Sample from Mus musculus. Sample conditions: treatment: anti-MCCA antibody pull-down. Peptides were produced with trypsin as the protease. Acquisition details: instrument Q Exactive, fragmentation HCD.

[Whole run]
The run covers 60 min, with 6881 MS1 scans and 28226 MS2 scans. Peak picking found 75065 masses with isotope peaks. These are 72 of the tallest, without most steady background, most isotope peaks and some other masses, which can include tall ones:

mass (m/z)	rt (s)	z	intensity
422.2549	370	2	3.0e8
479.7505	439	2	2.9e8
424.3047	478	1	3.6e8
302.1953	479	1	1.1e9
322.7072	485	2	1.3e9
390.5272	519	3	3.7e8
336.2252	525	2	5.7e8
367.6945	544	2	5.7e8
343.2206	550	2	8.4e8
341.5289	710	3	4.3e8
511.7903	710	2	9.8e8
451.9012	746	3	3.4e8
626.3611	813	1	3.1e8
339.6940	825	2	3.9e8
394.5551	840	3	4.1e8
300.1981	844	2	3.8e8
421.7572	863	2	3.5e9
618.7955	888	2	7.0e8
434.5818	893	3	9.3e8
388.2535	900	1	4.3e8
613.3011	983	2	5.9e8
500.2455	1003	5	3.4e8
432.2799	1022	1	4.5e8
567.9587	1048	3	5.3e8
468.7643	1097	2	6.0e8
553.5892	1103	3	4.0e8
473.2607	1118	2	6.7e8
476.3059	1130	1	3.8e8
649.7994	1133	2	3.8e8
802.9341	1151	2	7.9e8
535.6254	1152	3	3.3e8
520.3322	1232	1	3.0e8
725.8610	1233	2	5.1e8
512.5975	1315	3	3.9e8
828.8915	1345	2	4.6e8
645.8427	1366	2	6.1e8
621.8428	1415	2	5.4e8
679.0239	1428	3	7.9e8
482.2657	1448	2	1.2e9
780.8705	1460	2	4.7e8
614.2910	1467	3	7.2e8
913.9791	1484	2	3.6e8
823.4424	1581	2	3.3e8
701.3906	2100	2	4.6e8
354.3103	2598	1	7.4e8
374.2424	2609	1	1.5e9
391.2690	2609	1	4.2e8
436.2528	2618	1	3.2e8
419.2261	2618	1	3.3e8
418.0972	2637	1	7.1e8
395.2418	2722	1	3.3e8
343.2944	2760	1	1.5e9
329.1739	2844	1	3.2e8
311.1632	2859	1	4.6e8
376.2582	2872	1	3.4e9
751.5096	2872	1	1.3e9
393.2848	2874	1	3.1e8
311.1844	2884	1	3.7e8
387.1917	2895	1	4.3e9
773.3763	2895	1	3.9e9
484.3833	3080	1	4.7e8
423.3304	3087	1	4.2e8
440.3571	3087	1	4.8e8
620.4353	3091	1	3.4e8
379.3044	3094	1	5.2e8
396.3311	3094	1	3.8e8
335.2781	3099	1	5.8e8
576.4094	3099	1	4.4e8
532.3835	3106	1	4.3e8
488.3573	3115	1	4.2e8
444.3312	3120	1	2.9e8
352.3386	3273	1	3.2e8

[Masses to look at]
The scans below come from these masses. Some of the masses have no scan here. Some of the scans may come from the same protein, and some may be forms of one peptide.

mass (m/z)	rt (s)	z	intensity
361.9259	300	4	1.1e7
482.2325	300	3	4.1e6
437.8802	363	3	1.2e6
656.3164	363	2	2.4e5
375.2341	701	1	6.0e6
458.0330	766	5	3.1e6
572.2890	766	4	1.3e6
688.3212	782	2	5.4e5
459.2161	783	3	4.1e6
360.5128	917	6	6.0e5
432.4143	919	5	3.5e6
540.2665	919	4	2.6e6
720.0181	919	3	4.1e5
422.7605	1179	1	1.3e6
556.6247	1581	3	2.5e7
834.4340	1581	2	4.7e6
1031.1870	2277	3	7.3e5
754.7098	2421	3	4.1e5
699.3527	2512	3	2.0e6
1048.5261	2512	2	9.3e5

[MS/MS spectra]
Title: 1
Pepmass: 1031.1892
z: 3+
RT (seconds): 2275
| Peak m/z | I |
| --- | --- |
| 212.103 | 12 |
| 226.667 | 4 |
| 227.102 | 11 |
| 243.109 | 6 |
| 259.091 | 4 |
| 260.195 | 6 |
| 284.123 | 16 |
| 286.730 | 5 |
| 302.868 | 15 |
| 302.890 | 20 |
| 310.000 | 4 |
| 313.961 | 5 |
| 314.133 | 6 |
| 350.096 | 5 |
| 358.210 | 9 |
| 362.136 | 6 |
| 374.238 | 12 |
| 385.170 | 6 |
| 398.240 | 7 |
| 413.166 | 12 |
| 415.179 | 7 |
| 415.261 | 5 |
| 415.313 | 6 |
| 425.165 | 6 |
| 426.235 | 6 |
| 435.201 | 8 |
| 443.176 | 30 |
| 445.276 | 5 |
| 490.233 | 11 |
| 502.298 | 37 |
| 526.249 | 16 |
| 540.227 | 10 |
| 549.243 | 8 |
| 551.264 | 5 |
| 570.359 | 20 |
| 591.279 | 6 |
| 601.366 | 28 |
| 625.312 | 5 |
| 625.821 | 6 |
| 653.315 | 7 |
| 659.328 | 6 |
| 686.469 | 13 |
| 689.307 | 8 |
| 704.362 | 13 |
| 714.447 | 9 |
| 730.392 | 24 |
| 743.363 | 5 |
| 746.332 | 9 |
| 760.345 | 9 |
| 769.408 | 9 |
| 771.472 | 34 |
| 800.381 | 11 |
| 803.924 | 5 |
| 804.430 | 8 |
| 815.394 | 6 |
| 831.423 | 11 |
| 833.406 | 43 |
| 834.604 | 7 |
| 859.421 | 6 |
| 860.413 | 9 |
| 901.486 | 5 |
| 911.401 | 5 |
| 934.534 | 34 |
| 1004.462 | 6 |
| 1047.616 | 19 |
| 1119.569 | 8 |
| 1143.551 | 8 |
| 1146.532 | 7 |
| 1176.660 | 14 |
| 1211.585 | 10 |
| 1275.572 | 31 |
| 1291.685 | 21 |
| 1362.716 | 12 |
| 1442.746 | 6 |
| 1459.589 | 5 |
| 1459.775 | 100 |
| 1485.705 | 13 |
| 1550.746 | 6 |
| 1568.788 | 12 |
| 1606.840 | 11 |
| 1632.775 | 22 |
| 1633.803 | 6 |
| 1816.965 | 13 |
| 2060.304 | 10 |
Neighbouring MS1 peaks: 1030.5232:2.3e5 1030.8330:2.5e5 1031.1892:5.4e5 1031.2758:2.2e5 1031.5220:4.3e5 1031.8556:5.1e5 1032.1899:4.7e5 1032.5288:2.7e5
Marked peaks: 260.195 y2 | 374.238 y3 | 445.276 y4 | 502.298 y5 | 601.366 y6 | 714.447 y7 | 771.472 y8 | 934.534 y9 | 1047.616 y10 | 1176.660 y11 | 1291.685 y12 | 1362.716 y13 | 1459.775 y14 | 730.392 y14(2+) | 1606.840 y15 | 803.924 y15(2+) | 1816.965 y17 | 490.233 b4 | 591.279 b5 | 704.362 b6 | 833.406 b7 | 1146.532 b10 | 1275.572 b11 | 1485.705 b13 | 743.363 b13(2+) | 1632.775 b14 | 1442.746 y14-NH3 | 426.235 b4-CH4SO | 769.408 b7-CH4SO | 815.394 b7-H2O | 1568.788 b14-CH4SO | 227.102 int(EP) | 243.109 int(GAN) | 259.091 int(EE) | 284.123 int(PAD) | 314.133 int(EPS) | 358.210 int(PLF) | 362.136 int(M(ox)DV) | 413.166 int(PADE) | 443.176 int(EPSE) | 526.249 int(PADEL) | 540.227 int(PSEEP) | 653.315 int(PSEEPL) | 689.307 int(PADELY) | 804.430 y15(2+)+i
Interpretation: KM(ox)DVTIEPSEEPLFPADELYGIVGANLK
Confidence: 0.99

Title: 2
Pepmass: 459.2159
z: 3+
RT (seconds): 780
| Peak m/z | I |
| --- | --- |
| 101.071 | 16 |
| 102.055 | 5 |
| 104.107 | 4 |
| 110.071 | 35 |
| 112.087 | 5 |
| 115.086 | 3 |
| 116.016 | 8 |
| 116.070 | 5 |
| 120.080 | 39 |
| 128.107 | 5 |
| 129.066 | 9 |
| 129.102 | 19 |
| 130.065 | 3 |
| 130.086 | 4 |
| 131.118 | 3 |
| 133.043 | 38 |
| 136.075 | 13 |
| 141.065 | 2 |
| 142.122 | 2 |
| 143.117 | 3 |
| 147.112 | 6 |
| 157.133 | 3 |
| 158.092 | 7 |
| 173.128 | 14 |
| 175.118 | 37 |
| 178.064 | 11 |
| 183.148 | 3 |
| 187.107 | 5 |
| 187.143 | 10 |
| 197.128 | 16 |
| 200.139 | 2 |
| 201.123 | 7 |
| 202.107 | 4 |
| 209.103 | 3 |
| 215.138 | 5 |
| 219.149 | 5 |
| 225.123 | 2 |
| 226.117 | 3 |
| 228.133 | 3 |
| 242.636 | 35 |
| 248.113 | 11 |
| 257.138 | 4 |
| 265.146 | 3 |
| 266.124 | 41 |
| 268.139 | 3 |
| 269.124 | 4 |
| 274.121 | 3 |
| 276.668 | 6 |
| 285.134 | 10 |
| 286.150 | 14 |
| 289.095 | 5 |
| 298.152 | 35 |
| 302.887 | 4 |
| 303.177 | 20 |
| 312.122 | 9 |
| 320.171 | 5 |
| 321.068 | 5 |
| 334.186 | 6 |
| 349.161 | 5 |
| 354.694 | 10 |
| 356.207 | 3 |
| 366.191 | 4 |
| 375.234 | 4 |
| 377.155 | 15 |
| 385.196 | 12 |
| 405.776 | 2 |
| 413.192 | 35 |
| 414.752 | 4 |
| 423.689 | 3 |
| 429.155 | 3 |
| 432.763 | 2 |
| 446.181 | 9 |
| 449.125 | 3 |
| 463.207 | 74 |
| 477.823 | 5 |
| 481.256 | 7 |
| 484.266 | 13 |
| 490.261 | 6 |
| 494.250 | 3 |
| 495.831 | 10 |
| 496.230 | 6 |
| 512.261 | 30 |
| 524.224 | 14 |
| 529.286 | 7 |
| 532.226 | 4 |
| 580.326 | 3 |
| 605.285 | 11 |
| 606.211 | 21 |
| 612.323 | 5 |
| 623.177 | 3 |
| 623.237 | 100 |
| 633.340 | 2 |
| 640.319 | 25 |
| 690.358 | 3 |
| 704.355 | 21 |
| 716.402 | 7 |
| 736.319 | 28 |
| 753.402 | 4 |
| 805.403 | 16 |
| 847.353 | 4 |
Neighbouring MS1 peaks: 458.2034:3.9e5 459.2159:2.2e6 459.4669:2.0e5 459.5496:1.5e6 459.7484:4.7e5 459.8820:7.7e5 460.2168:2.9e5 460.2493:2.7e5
Marked peaks: 175.118 y1 | 303.177 y2 | 463.207 y3 | 623.237 y4 | 312.122 y4(2+) | 736.319 y5 | 129.066 b2 | 266.124 b3 | 413.192 b4 | 512.261 b5 | 640.319 b6 | 753.402 b7 | 158.092 y1-NH3 | 286.150 y2-NH3 | 446.181 y3-NH3 | 606.211 y4-NH3 | 847.353 y6-NH3 | 248.113 b3-H2O | 494.250 b5-H2O | 101.071 a2 | 385.196 a4 | 484.266 a5 | 612.323 a6 | 200.139 int(VQ-CO) | 209.103 int(AH) | 228.133 int(VQ) | 257.138 int(HF-CO) | 274.121 int(LC(cam)) | 285.134 int(HF) | 289.095 int(C(cam)Q) | 321.068 int(C(cam)C(cam)) | 449.125 int(C(cam)C(cam)Q) | 110.071 imm H | 112.087 imm R-NH3 | 120.080 imm F | 133.043 imm C(cam)
Interpretation: GAHFVQLC(cam)C(cam)QR
Confidence: 0.99

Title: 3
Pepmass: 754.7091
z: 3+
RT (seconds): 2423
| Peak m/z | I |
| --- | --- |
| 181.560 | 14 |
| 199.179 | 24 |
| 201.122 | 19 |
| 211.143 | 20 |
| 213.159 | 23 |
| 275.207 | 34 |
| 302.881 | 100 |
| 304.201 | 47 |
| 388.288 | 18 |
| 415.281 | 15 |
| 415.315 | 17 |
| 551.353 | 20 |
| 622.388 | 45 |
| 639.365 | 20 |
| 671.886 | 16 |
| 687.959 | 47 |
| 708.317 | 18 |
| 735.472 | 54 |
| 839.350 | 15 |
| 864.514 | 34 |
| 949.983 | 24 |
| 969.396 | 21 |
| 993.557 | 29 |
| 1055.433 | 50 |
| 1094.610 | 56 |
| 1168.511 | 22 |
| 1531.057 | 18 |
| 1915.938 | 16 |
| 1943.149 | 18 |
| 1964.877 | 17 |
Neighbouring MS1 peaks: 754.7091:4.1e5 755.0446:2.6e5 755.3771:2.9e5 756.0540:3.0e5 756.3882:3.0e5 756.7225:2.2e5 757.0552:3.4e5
Marked peaks: 275.207 y2 | 388.288 y3 | 551.353 y4 | 622.388 y5 | 735.472 y6 | 864.514 y7 | 993.557 y8 | 1094.610 y9 | 839.350 b7 | 1055.433 b9 | 1168.511 b10 | 201.122 int(SL)
Interpretation: ADLEM(ox)QIESLTEELAYLKK plus a sodium ion in place of a proton (+21.982 Da), site not determined
Confidence: 0.90

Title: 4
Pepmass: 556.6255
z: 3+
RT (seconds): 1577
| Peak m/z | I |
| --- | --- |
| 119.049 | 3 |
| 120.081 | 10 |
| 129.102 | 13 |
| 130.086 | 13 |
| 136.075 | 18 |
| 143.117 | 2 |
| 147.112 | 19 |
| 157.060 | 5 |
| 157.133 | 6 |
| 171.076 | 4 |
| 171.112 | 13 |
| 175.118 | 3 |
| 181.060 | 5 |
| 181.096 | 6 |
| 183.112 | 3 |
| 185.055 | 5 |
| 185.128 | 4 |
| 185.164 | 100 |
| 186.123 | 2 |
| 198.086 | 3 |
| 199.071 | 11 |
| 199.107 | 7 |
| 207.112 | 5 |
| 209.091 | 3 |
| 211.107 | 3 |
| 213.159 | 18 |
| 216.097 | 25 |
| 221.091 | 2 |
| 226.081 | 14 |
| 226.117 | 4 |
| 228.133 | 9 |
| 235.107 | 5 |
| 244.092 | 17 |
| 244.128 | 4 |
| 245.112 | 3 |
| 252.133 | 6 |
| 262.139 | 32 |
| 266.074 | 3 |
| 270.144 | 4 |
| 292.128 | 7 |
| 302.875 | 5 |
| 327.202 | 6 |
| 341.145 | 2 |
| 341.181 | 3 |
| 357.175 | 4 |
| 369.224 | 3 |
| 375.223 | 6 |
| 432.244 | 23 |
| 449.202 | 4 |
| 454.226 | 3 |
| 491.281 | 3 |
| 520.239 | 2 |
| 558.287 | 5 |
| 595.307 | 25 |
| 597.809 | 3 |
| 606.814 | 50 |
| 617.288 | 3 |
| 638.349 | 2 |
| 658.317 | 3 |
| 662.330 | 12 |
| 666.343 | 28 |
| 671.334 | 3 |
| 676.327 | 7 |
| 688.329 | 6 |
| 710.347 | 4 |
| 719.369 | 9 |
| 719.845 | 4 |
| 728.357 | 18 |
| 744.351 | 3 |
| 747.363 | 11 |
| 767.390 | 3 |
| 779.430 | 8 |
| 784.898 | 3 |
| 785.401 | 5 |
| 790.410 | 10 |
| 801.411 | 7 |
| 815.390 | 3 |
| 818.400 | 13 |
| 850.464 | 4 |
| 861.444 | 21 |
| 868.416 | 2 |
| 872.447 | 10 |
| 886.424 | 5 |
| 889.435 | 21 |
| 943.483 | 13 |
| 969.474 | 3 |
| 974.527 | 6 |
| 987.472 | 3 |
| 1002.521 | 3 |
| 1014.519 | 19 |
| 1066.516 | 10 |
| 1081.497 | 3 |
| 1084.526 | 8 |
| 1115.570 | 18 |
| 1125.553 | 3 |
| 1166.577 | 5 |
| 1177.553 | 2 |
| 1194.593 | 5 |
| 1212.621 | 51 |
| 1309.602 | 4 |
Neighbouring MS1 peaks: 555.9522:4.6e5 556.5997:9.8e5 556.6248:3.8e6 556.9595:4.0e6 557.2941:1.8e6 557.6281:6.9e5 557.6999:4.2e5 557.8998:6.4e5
Marked peaks: 147.112 y1 | 262.139 y2 | 1212.621 y10 | 606.814 y10(2+) | 671.334 y11(2+) | 728.357 y12(2+) | 784.898 y13(2+) | 213.159 b2 | 327.202 b3 | 129.102 y1-H2O | 130.086 y1-NH3 | 244.128 y2-H2O | 245.112 y2-NH3 | 597.809 y10-H2O(2+) | 662.330 y11-H2O(2+) | 719.845 y12-NH3(2+) | 710.347 b6-NH3 | 185.164 a2 | 357.175 int(LNE) | 136.075 imm Y | 785.401 y13(2+)+i
Interpretation: VLNEDRYSSTIKDK
Confidence: 0.90

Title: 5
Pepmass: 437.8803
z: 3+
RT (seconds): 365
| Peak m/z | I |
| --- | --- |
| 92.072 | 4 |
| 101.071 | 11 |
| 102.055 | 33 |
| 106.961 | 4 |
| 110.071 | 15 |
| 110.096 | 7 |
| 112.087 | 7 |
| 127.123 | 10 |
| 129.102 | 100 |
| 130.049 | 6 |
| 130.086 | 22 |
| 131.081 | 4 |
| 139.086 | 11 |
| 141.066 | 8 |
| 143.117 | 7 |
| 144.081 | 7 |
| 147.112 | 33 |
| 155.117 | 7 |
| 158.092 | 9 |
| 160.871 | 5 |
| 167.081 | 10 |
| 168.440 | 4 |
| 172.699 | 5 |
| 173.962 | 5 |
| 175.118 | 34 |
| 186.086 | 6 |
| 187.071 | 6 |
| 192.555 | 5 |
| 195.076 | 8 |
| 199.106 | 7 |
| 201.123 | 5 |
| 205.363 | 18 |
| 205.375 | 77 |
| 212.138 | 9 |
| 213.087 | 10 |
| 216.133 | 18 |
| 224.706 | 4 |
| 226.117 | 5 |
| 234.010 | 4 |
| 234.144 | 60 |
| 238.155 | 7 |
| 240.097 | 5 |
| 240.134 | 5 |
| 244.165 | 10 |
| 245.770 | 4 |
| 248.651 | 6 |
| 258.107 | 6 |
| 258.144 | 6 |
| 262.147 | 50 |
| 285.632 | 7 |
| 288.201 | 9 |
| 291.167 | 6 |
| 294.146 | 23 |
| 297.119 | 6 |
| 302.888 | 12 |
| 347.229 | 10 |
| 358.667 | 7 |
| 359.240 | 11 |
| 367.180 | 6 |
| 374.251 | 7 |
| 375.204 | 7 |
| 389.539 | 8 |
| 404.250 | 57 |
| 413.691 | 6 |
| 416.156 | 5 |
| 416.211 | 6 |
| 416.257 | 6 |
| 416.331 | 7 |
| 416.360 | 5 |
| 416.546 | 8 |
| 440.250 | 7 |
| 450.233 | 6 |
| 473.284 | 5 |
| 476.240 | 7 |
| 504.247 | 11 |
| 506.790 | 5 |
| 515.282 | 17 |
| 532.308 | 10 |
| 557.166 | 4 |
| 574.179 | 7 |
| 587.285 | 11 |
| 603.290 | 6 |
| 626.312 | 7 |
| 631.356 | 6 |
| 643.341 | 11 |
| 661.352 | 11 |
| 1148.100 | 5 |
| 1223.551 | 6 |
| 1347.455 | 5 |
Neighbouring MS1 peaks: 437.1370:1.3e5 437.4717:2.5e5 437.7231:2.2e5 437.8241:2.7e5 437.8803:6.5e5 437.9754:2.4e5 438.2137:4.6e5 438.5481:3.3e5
Marked peaks: 147.112 y1 | 234.144 y2 | 347.229 y3 | 404.250 y4 | 532.308 y5 | 661.352 y6 | 375.204 b3 | 504.247 b4 | 129.102 y1-H2O | 130.086 y1-NH3 | 216.133 y2-H2O | 515.282 y5-NH3 | 258.144 y5-NH3(2+) | 643.341 y6-H2O | 212.138 b2-CH4SO | 440.250 b4-CH4SO | 587.285 b5-CH4SO | 416.546 precursor-CH4SO(3+) | 101.071 imm Q | 102.055 imm E
Interpretation: M(ox)KVEM(ox)EQGLSK
Confidence: 0.99

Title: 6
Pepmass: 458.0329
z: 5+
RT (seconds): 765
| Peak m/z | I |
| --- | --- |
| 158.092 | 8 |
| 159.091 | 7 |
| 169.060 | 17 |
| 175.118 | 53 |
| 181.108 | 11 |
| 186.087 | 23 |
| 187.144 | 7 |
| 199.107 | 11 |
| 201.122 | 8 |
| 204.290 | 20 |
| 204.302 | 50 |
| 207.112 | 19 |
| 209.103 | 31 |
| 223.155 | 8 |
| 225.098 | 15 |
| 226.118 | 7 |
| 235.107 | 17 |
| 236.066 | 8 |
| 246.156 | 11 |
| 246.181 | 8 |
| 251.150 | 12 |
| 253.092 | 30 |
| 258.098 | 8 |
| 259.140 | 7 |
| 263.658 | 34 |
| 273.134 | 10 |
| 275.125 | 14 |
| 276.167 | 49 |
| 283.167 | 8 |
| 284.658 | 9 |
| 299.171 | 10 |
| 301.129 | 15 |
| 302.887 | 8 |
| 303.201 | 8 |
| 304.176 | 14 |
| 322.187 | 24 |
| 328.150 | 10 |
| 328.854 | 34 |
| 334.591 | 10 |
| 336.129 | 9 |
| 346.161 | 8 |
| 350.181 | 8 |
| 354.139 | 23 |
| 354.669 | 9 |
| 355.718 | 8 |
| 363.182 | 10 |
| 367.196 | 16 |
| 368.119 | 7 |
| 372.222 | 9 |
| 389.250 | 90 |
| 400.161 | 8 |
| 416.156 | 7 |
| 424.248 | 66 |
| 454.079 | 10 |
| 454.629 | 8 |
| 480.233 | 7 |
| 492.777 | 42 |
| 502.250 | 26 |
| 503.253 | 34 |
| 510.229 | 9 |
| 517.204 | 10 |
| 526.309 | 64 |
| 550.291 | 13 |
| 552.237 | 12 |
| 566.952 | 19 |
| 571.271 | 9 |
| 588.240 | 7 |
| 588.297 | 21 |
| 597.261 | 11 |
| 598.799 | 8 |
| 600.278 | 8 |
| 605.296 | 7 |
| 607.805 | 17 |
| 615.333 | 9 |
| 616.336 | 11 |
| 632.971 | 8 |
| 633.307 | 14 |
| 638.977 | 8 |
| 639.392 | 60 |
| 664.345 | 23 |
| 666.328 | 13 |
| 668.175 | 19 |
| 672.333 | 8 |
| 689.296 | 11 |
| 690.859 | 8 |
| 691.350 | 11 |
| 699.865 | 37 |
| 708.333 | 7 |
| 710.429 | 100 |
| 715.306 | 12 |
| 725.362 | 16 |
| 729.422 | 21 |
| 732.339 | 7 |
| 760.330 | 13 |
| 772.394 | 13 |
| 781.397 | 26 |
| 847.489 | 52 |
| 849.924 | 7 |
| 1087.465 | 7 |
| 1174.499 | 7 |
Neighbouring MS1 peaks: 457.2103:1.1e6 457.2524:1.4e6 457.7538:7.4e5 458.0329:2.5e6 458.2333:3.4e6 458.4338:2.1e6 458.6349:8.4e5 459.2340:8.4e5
Marked peaks: 175.118 y1 | 276.167 y2 | 389.250 y3 | 526.309 y4 | 263.658 y4(2+) | 639.392 y5 | 710.429 y6 | 355.718 y6(2+) | 847.489 y7 | 424.248 y7(2+) | 283.167 y7(3+) | 492.777 y8(2+) | 328.854 y8(3+) | 550.291 y9(2+) | 367.196 y9(3+) | 607.805 y10(2+) | 664.345 y11(2+) | 699.865 y12(2+) | 781.397 y13(2+) | 849.924 y14(2+) | 566.952 y14(3+) | 605.296 y15(3+) | 638.977 y16(3+) | 372.222 b4 | 588.297 b6 | 725.362 b7 | 363.182 b7(2+) | 480.233 b9(2+) | 633.307 b17(3+) | 158.092 y1-NH3 | 259.140 y2-NH3 | 598.799 y10-H2O(2+) | 690.859 y12-H2O(2+) | 691.350 y12-NH3(2+) | 772.394 y13-H2O(2+) | 199.107 b2-NH3 | 571.271 b6-NH3 | 708.333 b7-NH3 | 354.669 b7-NH3(2+) | 454.629 precursor-NH3(5+) | 181.108 int(HA-CO) | 201.122 int(VT) | 207.112 int(YA-CO) | 209.103 int(HA) | 223.155 int(LH-CO) | 225.098 int(DH-CO) | 235.107 int(YA) | 251.150 int(LH) | 253.092 int(DH) | 273.134 int(HY-CO) | 275.125 int(HH) | 301.129 int(HY) | 322.187 int(HAL) | 336.129 int(TDH-H2O) | 346.161 int(HHA) | 354.139 int(TDH) | 368.119 int(DDH) | 416.156 int(DHY) | 517.204 int(TDHY)
Interpretation: KSGVTDHYALDDHHALHLTR
Confidence: 0.99

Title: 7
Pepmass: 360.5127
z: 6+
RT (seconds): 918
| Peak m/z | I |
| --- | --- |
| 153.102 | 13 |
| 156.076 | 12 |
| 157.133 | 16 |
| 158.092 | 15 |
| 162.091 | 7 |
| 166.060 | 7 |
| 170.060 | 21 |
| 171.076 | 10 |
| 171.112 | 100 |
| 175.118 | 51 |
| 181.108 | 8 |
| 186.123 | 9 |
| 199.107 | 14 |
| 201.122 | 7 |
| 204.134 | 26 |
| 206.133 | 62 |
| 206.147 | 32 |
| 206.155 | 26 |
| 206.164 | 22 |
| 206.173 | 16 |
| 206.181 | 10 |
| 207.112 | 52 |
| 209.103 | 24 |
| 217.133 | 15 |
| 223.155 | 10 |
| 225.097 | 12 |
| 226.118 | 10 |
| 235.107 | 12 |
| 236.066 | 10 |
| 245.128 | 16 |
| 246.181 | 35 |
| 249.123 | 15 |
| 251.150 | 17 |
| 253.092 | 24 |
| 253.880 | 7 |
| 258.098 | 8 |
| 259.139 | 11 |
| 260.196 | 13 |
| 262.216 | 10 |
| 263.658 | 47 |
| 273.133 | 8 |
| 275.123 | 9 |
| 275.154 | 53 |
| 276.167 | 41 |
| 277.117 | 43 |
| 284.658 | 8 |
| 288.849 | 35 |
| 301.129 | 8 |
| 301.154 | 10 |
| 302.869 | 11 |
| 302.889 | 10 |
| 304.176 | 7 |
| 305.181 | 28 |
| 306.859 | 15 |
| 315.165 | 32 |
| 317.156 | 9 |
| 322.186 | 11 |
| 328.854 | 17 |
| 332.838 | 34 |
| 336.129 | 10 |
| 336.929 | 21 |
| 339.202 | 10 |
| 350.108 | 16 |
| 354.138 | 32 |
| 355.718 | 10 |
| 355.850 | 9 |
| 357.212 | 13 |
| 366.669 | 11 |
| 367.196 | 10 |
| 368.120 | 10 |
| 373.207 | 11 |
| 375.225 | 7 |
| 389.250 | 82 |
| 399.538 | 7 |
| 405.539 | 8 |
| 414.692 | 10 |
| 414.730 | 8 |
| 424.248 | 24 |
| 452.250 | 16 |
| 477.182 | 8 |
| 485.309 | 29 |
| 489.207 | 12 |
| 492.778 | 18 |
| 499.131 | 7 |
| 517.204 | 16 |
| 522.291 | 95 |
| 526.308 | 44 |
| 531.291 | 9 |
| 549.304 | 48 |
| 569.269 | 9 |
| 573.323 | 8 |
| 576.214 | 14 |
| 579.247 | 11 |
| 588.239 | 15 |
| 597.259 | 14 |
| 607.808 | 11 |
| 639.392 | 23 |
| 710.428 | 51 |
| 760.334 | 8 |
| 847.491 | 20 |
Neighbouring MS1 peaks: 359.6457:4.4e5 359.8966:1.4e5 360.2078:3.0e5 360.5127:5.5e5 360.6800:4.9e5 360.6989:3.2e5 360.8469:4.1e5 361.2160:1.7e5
Relative to scan 6, the neutral mass is about 128.10 Da lighter. Shared peaks include scan 6's y6, y6(2+), y7, y7(2+), y8(2+), y8(3+), y9(3+) and y10(2+). Moved by the same mass: scan 6's b7 to 597.259 (b6 here).
Marked peaks: 175.118 y1 | 276.167 y2 | 389.250 y3 | 526.308 y4 | 263.658 y4(2+) | 639.392 y5 | 710.428 y6 | 355.718 y6(2+) | 847.491 y7 | 424.248 y7(2+) | 492.778 y8(2+) | 328.854 y8(3+) | 367.196 y9(3+) | 607.808 y10(2+) | 405.539 y10(3+) | 597.259 b6 | 158.092 y1-NH3 | 259.139 y2-NH3 | 186.123 y3-H2O(2+) | 226.118 b3-H2O | 579.247 b6-H2O | 569.269 a6 | 322.186 int(HAL) | 336.129 int(TDH-H2O) | 354.138 int(TDH) | 368.120 int(DDH) | 517.204 int(TDHY)
Interpretation: SGVTDHYALDDHHALHLTR
Confidence: 0.99

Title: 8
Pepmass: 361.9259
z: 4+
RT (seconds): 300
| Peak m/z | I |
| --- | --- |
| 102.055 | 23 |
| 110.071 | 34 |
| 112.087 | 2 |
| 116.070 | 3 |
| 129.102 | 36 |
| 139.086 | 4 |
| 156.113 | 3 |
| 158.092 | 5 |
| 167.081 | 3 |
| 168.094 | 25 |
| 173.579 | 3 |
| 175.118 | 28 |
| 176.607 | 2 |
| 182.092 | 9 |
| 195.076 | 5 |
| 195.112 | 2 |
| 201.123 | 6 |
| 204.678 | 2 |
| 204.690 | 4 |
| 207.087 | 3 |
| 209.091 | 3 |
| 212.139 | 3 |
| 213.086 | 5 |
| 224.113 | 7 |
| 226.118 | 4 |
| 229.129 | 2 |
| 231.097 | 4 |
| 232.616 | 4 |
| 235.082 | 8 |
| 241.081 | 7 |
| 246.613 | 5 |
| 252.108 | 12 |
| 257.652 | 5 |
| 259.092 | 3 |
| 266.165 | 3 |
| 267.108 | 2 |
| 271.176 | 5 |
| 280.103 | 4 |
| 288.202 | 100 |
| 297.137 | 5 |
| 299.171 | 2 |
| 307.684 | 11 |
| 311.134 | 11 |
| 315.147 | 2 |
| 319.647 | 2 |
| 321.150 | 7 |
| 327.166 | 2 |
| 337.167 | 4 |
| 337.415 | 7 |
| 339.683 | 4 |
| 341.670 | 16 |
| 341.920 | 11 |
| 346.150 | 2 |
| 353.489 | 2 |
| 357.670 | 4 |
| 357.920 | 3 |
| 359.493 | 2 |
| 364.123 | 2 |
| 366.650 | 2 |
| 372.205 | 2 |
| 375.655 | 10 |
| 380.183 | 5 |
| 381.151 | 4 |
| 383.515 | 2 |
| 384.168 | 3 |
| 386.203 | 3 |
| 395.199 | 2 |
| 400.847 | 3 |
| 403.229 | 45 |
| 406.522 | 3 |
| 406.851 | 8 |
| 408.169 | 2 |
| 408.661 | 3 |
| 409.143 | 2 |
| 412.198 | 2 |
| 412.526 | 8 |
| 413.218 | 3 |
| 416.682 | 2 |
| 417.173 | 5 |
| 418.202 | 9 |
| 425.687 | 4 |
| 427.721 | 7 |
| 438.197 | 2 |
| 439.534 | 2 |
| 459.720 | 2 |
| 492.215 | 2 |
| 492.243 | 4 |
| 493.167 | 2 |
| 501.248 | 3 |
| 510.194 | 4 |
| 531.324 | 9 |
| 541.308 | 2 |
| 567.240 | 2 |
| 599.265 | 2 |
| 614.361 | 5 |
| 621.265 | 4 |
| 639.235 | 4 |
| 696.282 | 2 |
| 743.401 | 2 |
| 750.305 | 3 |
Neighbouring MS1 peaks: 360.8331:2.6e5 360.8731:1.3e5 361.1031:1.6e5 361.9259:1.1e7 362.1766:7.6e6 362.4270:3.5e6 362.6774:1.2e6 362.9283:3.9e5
Marked peaks: 175.118 y1 | 288.202 y2 | 403.229 y3 | 531.324 y4 | 266.165 y4(2+) | 339.683 y5(2+) | 439.534 y10(3+) | 319.647 b5(2+) | 384.168 b6(2+) | 158.092 y1-NH3 | 271.176 y2-NH3 | 386.203 y3-NH3 | 257.652 y4-NH3(2+) | 614.361 y5-CH4SO | 307.684 y5-CH4SO(2+) | 743.401 y6-CH4SO | 395.199 y6-H2O(2+) | 459.720 y7-H2O(2+) | 226.118 b2-NH3 | 182.092 b3-NH3(2+) | 492.215 b4-NH3 | 246.613 b4-NH3(2+) | 621.265 b5-NH3 | 311.134 b5-NH3(2+) | 750.305 b6-NH3 | 375.655 b6-NH3(2+) | 357.670 precursor-NH3(4+) | 224.113 int(NH-CO) | 231.097 int(EE-CO) | 241.081 int(EE-H2O) | 252.108 int(NH) | 259.092 int(EE) | 267.108 int(HE) | 381.151 int(NHE) | 510.194 int(NHEE) | 102.055 imm E | 110.071 imm H | 112.087 imm R-NH3 | 357.920 precursor-NH3(4+)+i
Interpretation: KNHEEEM(ox)KDLR
Confidence: 0.99

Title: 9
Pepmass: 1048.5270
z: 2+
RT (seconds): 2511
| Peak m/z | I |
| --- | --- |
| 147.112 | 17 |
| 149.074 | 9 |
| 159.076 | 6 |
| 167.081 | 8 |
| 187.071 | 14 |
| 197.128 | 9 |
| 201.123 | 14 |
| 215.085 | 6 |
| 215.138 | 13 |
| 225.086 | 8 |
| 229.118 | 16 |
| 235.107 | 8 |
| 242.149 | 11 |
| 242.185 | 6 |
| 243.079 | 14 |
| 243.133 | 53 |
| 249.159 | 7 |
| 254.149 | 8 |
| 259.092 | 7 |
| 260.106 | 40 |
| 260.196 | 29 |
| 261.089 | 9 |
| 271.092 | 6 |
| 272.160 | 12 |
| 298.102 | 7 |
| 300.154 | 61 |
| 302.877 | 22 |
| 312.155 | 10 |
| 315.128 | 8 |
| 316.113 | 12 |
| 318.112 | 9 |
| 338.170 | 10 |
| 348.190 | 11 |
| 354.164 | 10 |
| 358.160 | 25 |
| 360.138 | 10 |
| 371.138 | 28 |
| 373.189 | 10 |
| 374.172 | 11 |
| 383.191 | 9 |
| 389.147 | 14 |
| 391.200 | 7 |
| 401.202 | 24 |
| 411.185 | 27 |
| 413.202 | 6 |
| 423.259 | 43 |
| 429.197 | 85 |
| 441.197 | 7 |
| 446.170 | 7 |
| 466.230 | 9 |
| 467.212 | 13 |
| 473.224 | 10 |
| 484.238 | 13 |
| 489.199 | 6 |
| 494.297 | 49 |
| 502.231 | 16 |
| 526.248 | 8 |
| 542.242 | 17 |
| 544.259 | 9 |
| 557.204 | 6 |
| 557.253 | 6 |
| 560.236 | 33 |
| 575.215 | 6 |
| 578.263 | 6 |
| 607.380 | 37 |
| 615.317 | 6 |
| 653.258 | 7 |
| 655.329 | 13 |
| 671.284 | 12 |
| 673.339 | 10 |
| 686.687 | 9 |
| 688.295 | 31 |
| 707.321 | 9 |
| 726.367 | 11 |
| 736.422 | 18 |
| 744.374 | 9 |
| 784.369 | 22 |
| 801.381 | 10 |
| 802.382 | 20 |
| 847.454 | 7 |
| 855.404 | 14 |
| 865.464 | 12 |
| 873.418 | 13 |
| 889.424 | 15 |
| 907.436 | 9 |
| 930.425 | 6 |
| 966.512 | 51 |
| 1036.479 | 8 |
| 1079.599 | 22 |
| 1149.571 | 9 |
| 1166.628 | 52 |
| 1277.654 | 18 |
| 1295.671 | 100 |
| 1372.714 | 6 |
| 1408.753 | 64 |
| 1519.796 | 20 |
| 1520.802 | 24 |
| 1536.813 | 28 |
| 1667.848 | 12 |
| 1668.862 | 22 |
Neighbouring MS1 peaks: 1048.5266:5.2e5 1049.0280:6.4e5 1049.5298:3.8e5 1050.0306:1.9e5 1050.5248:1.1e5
Marked peaks: 147.112 y1 | 260.196 y2 | 423.259 y3 | 494.297 y4 | 607.380 y5 | 736.422 y6 | 865.464 y7 | 966.512 y8 | 1079.599 y9 | 1166.628 y10 | 1295.671 y11 | 1408.753 y12 | 1536.813 y13 | 1667.848 y14 | 187.071 b2 | 300.154 b3 | 429.197 b4 | 560.236 b5 | 688.295 b6 | 801.381 b7 | 930.425 b8 | 242.185 y2-H2O | 847.454 y7-H2O | 1277.654 y11-H2O | 1519.796 y13-NH3 | 411.185 b4-H2O | 159.076 a2 | 272.160 a3 | 401.202 a4 | 197.128 int(LT-H2O) | 201.123 int(SL) | 215.138 int(LT) | 229.118 int(DL) | 235.107 int(AY) | 242.149 int(QI) | 243.079 int(EM-H2O) | 243.133 int(LE) | 259.092 int(EE) | 260.106 int(MQ) | 261.089 int(EM) | 348.190 int(LAY) | 358.160 int(DLE) | 360.138 int(TEE) | 371.138 int(EMQ-H2O) | 373.189 int(MQI) | 374.172 int(LEM) | 389.147 int(EMQ) | 473.224 int(LTEE) | 489.199 int(DLEM) | 502.231 int(LEMQ) | 1520.802 y13-NH3+i | 1668.862 y14+i
Interpretation: ADLEMQIESLTEELAYLK
Confidence: 0.99

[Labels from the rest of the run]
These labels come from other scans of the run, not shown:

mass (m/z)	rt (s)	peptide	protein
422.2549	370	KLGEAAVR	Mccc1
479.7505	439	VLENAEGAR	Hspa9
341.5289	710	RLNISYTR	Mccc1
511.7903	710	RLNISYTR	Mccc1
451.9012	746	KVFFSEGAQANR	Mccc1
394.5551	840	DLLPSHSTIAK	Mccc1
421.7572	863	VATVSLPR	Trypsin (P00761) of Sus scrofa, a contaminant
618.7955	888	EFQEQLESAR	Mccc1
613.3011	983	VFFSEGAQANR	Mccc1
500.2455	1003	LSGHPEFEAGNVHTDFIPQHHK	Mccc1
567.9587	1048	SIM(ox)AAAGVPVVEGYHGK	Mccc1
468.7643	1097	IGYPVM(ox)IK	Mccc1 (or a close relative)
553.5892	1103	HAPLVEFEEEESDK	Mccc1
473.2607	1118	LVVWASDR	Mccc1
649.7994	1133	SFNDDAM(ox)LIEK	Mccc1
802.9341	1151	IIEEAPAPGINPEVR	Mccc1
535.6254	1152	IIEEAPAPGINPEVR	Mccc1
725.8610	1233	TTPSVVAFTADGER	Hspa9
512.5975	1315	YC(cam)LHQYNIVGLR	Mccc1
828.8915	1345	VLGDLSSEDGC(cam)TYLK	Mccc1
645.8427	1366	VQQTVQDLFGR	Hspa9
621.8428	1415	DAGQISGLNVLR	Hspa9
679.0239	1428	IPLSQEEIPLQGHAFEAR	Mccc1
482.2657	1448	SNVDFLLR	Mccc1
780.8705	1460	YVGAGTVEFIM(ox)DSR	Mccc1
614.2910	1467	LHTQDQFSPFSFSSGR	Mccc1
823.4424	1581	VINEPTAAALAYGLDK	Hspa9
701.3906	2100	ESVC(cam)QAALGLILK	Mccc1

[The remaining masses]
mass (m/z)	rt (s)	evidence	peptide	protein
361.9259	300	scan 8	KNHEEEM(ox)KDLR	KRT10 of Homo sapiens (or a close relative), a contaminant
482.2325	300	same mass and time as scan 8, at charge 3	KNHEEEM(ox)KDLR	KRT10 of Homo sapiens (or a close relative), a contaminant
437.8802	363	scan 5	M(ox)KVEM(ox)EQGLSK	Hk2
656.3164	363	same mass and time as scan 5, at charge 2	M(ox)KVEM(ox)EQGLSK	Hk2
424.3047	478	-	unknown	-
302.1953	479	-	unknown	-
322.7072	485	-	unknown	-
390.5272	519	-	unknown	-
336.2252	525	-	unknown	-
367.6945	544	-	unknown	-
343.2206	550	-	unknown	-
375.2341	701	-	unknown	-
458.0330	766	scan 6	KSGVTDHYALDDHHALHLTR	Mccc2
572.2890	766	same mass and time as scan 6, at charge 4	KSGVTDHYALDDHHALHLTR	Mccc2
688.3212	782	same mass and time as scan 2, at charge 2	GAHFVQLC(cam)C(cam)QR	Mccc2
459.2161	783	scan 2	GAHFVQLC(cam)C(cam)QR	Mccc2
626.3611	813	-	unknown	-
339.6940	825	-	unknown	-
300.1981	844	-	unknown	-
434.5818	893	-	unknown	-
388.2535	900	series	probably a PEG-type polymer or detergent, in a series with steps of C2H4O	-
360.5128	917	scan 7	SGVTDHYALDDHHALHLTR	Mccc2
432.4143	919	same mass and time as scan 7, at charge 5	SGVTDHYALDDHHALHLTR	Mccc2
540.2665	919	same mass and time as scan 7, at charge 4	SGVTDHYALDDHHALHLTR	Mccc2
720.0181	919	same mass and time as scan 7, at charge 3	SGVTDHYALDDHHALHLTR	Mccc2
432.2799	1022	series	probably a PEG-type polymer or detergent, in a series with steps of C2H4O	-
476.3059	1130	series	probably a PEG-type polymer or detergent, in a series with steps of C2H4O	-
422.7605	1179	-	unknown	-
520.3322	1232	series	probably a PEG-type polymer or detergent, in a series with steps of C2H4O	-
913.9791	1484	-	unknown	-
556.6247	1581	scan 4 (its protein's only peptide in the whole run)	VLNEDRYSSTIKDK	Dnajb13 (rests on one peptide)
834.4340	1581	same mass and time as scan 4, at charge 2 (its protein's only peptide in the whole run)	VLNEDRYSSTIKDK	Dnajb13 (rests on one peptide)
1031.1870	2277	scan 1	KM(ox)DVTIEPSEEPLFPADELYGIVGANLK	Mccc2
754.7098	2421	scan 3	ADLEM(ox)QIESLTEELAYLKK + a sodium ion in place of a proton (+21.982 Da) (site open)	KRT10 of Homo sapiens (or a close relative), a contaminant
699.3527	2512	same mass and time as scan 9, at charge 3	ADLEMQIESLTEELAYLK	KRT10 of Homo sapiens (or a close relative), a contaminant
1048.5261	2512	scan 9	ADLEMQIESLTEELAYLK	KRT10 of Homo sapiens (or a close relative), a contaminant
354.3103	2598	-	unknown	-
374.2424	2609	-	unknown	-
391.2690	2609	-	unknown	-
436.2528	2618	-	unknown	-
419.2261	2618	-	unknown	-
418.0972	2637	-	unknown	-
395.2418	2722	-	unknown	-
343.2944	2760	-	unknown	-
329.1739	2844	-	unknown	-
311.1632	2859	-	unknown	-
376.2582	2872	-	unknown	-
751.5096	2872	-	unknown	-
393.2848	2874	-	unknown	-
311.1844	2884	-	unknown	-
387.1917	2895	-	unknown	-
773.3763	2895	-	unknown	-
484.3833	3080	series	probably a PEG-type polymer or detergent, in a series with steps of C2H4O	-
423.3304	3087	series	probably a PEG-type polymer or detergent, in a series with steps of C2H4O	-
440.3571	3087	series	probably a PEG-type polymer or detergent, in a series with steps of C2H4O	-
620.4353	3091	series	probably a PEG-type polymer or detergent, in a series with steps of C2H4O	-
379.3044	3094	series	probably a PEG-type polymer or detergent, in a series with steps of C2H4O	-
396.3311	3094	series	probably a PEG-type polymer or detergent, in a series with steps of C2H4O	-
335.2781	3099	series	probably a PEG-type polymer or detergent, in a series with steps of C2H4O	-
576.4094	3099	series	probably a PEG-type polymer or detergent, in a series with steps of C2H4O	-
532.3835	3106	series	probably a PEG-type polymer or detergent, in a series with steps of C2H4O	-
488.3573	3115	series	probably a PEG-type polymer or detergent, in a series with steps of C2H4O	-
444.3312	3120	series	probably a PEG-type polymer or detergent, in a series with steps of C2H4O	-
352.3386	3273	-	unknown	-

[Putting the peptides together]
- Scans 1, 2, 6 and 7: 4 peptides of Methylcrotonoyl-CoA carboxylase beta chain, mitochondrial (Mccc2, Q3ULD5). These scans cover residues 269-288, 299-326 and 384-394 of its 563 residues.
- Scans 3, 8 and 9: 3 peptides of Keratin, type I cytoskeletal 10 (KRT10, P13645, Homo sapiens), a common contaminant. These scans cover residues 267-295 of its 584 residues.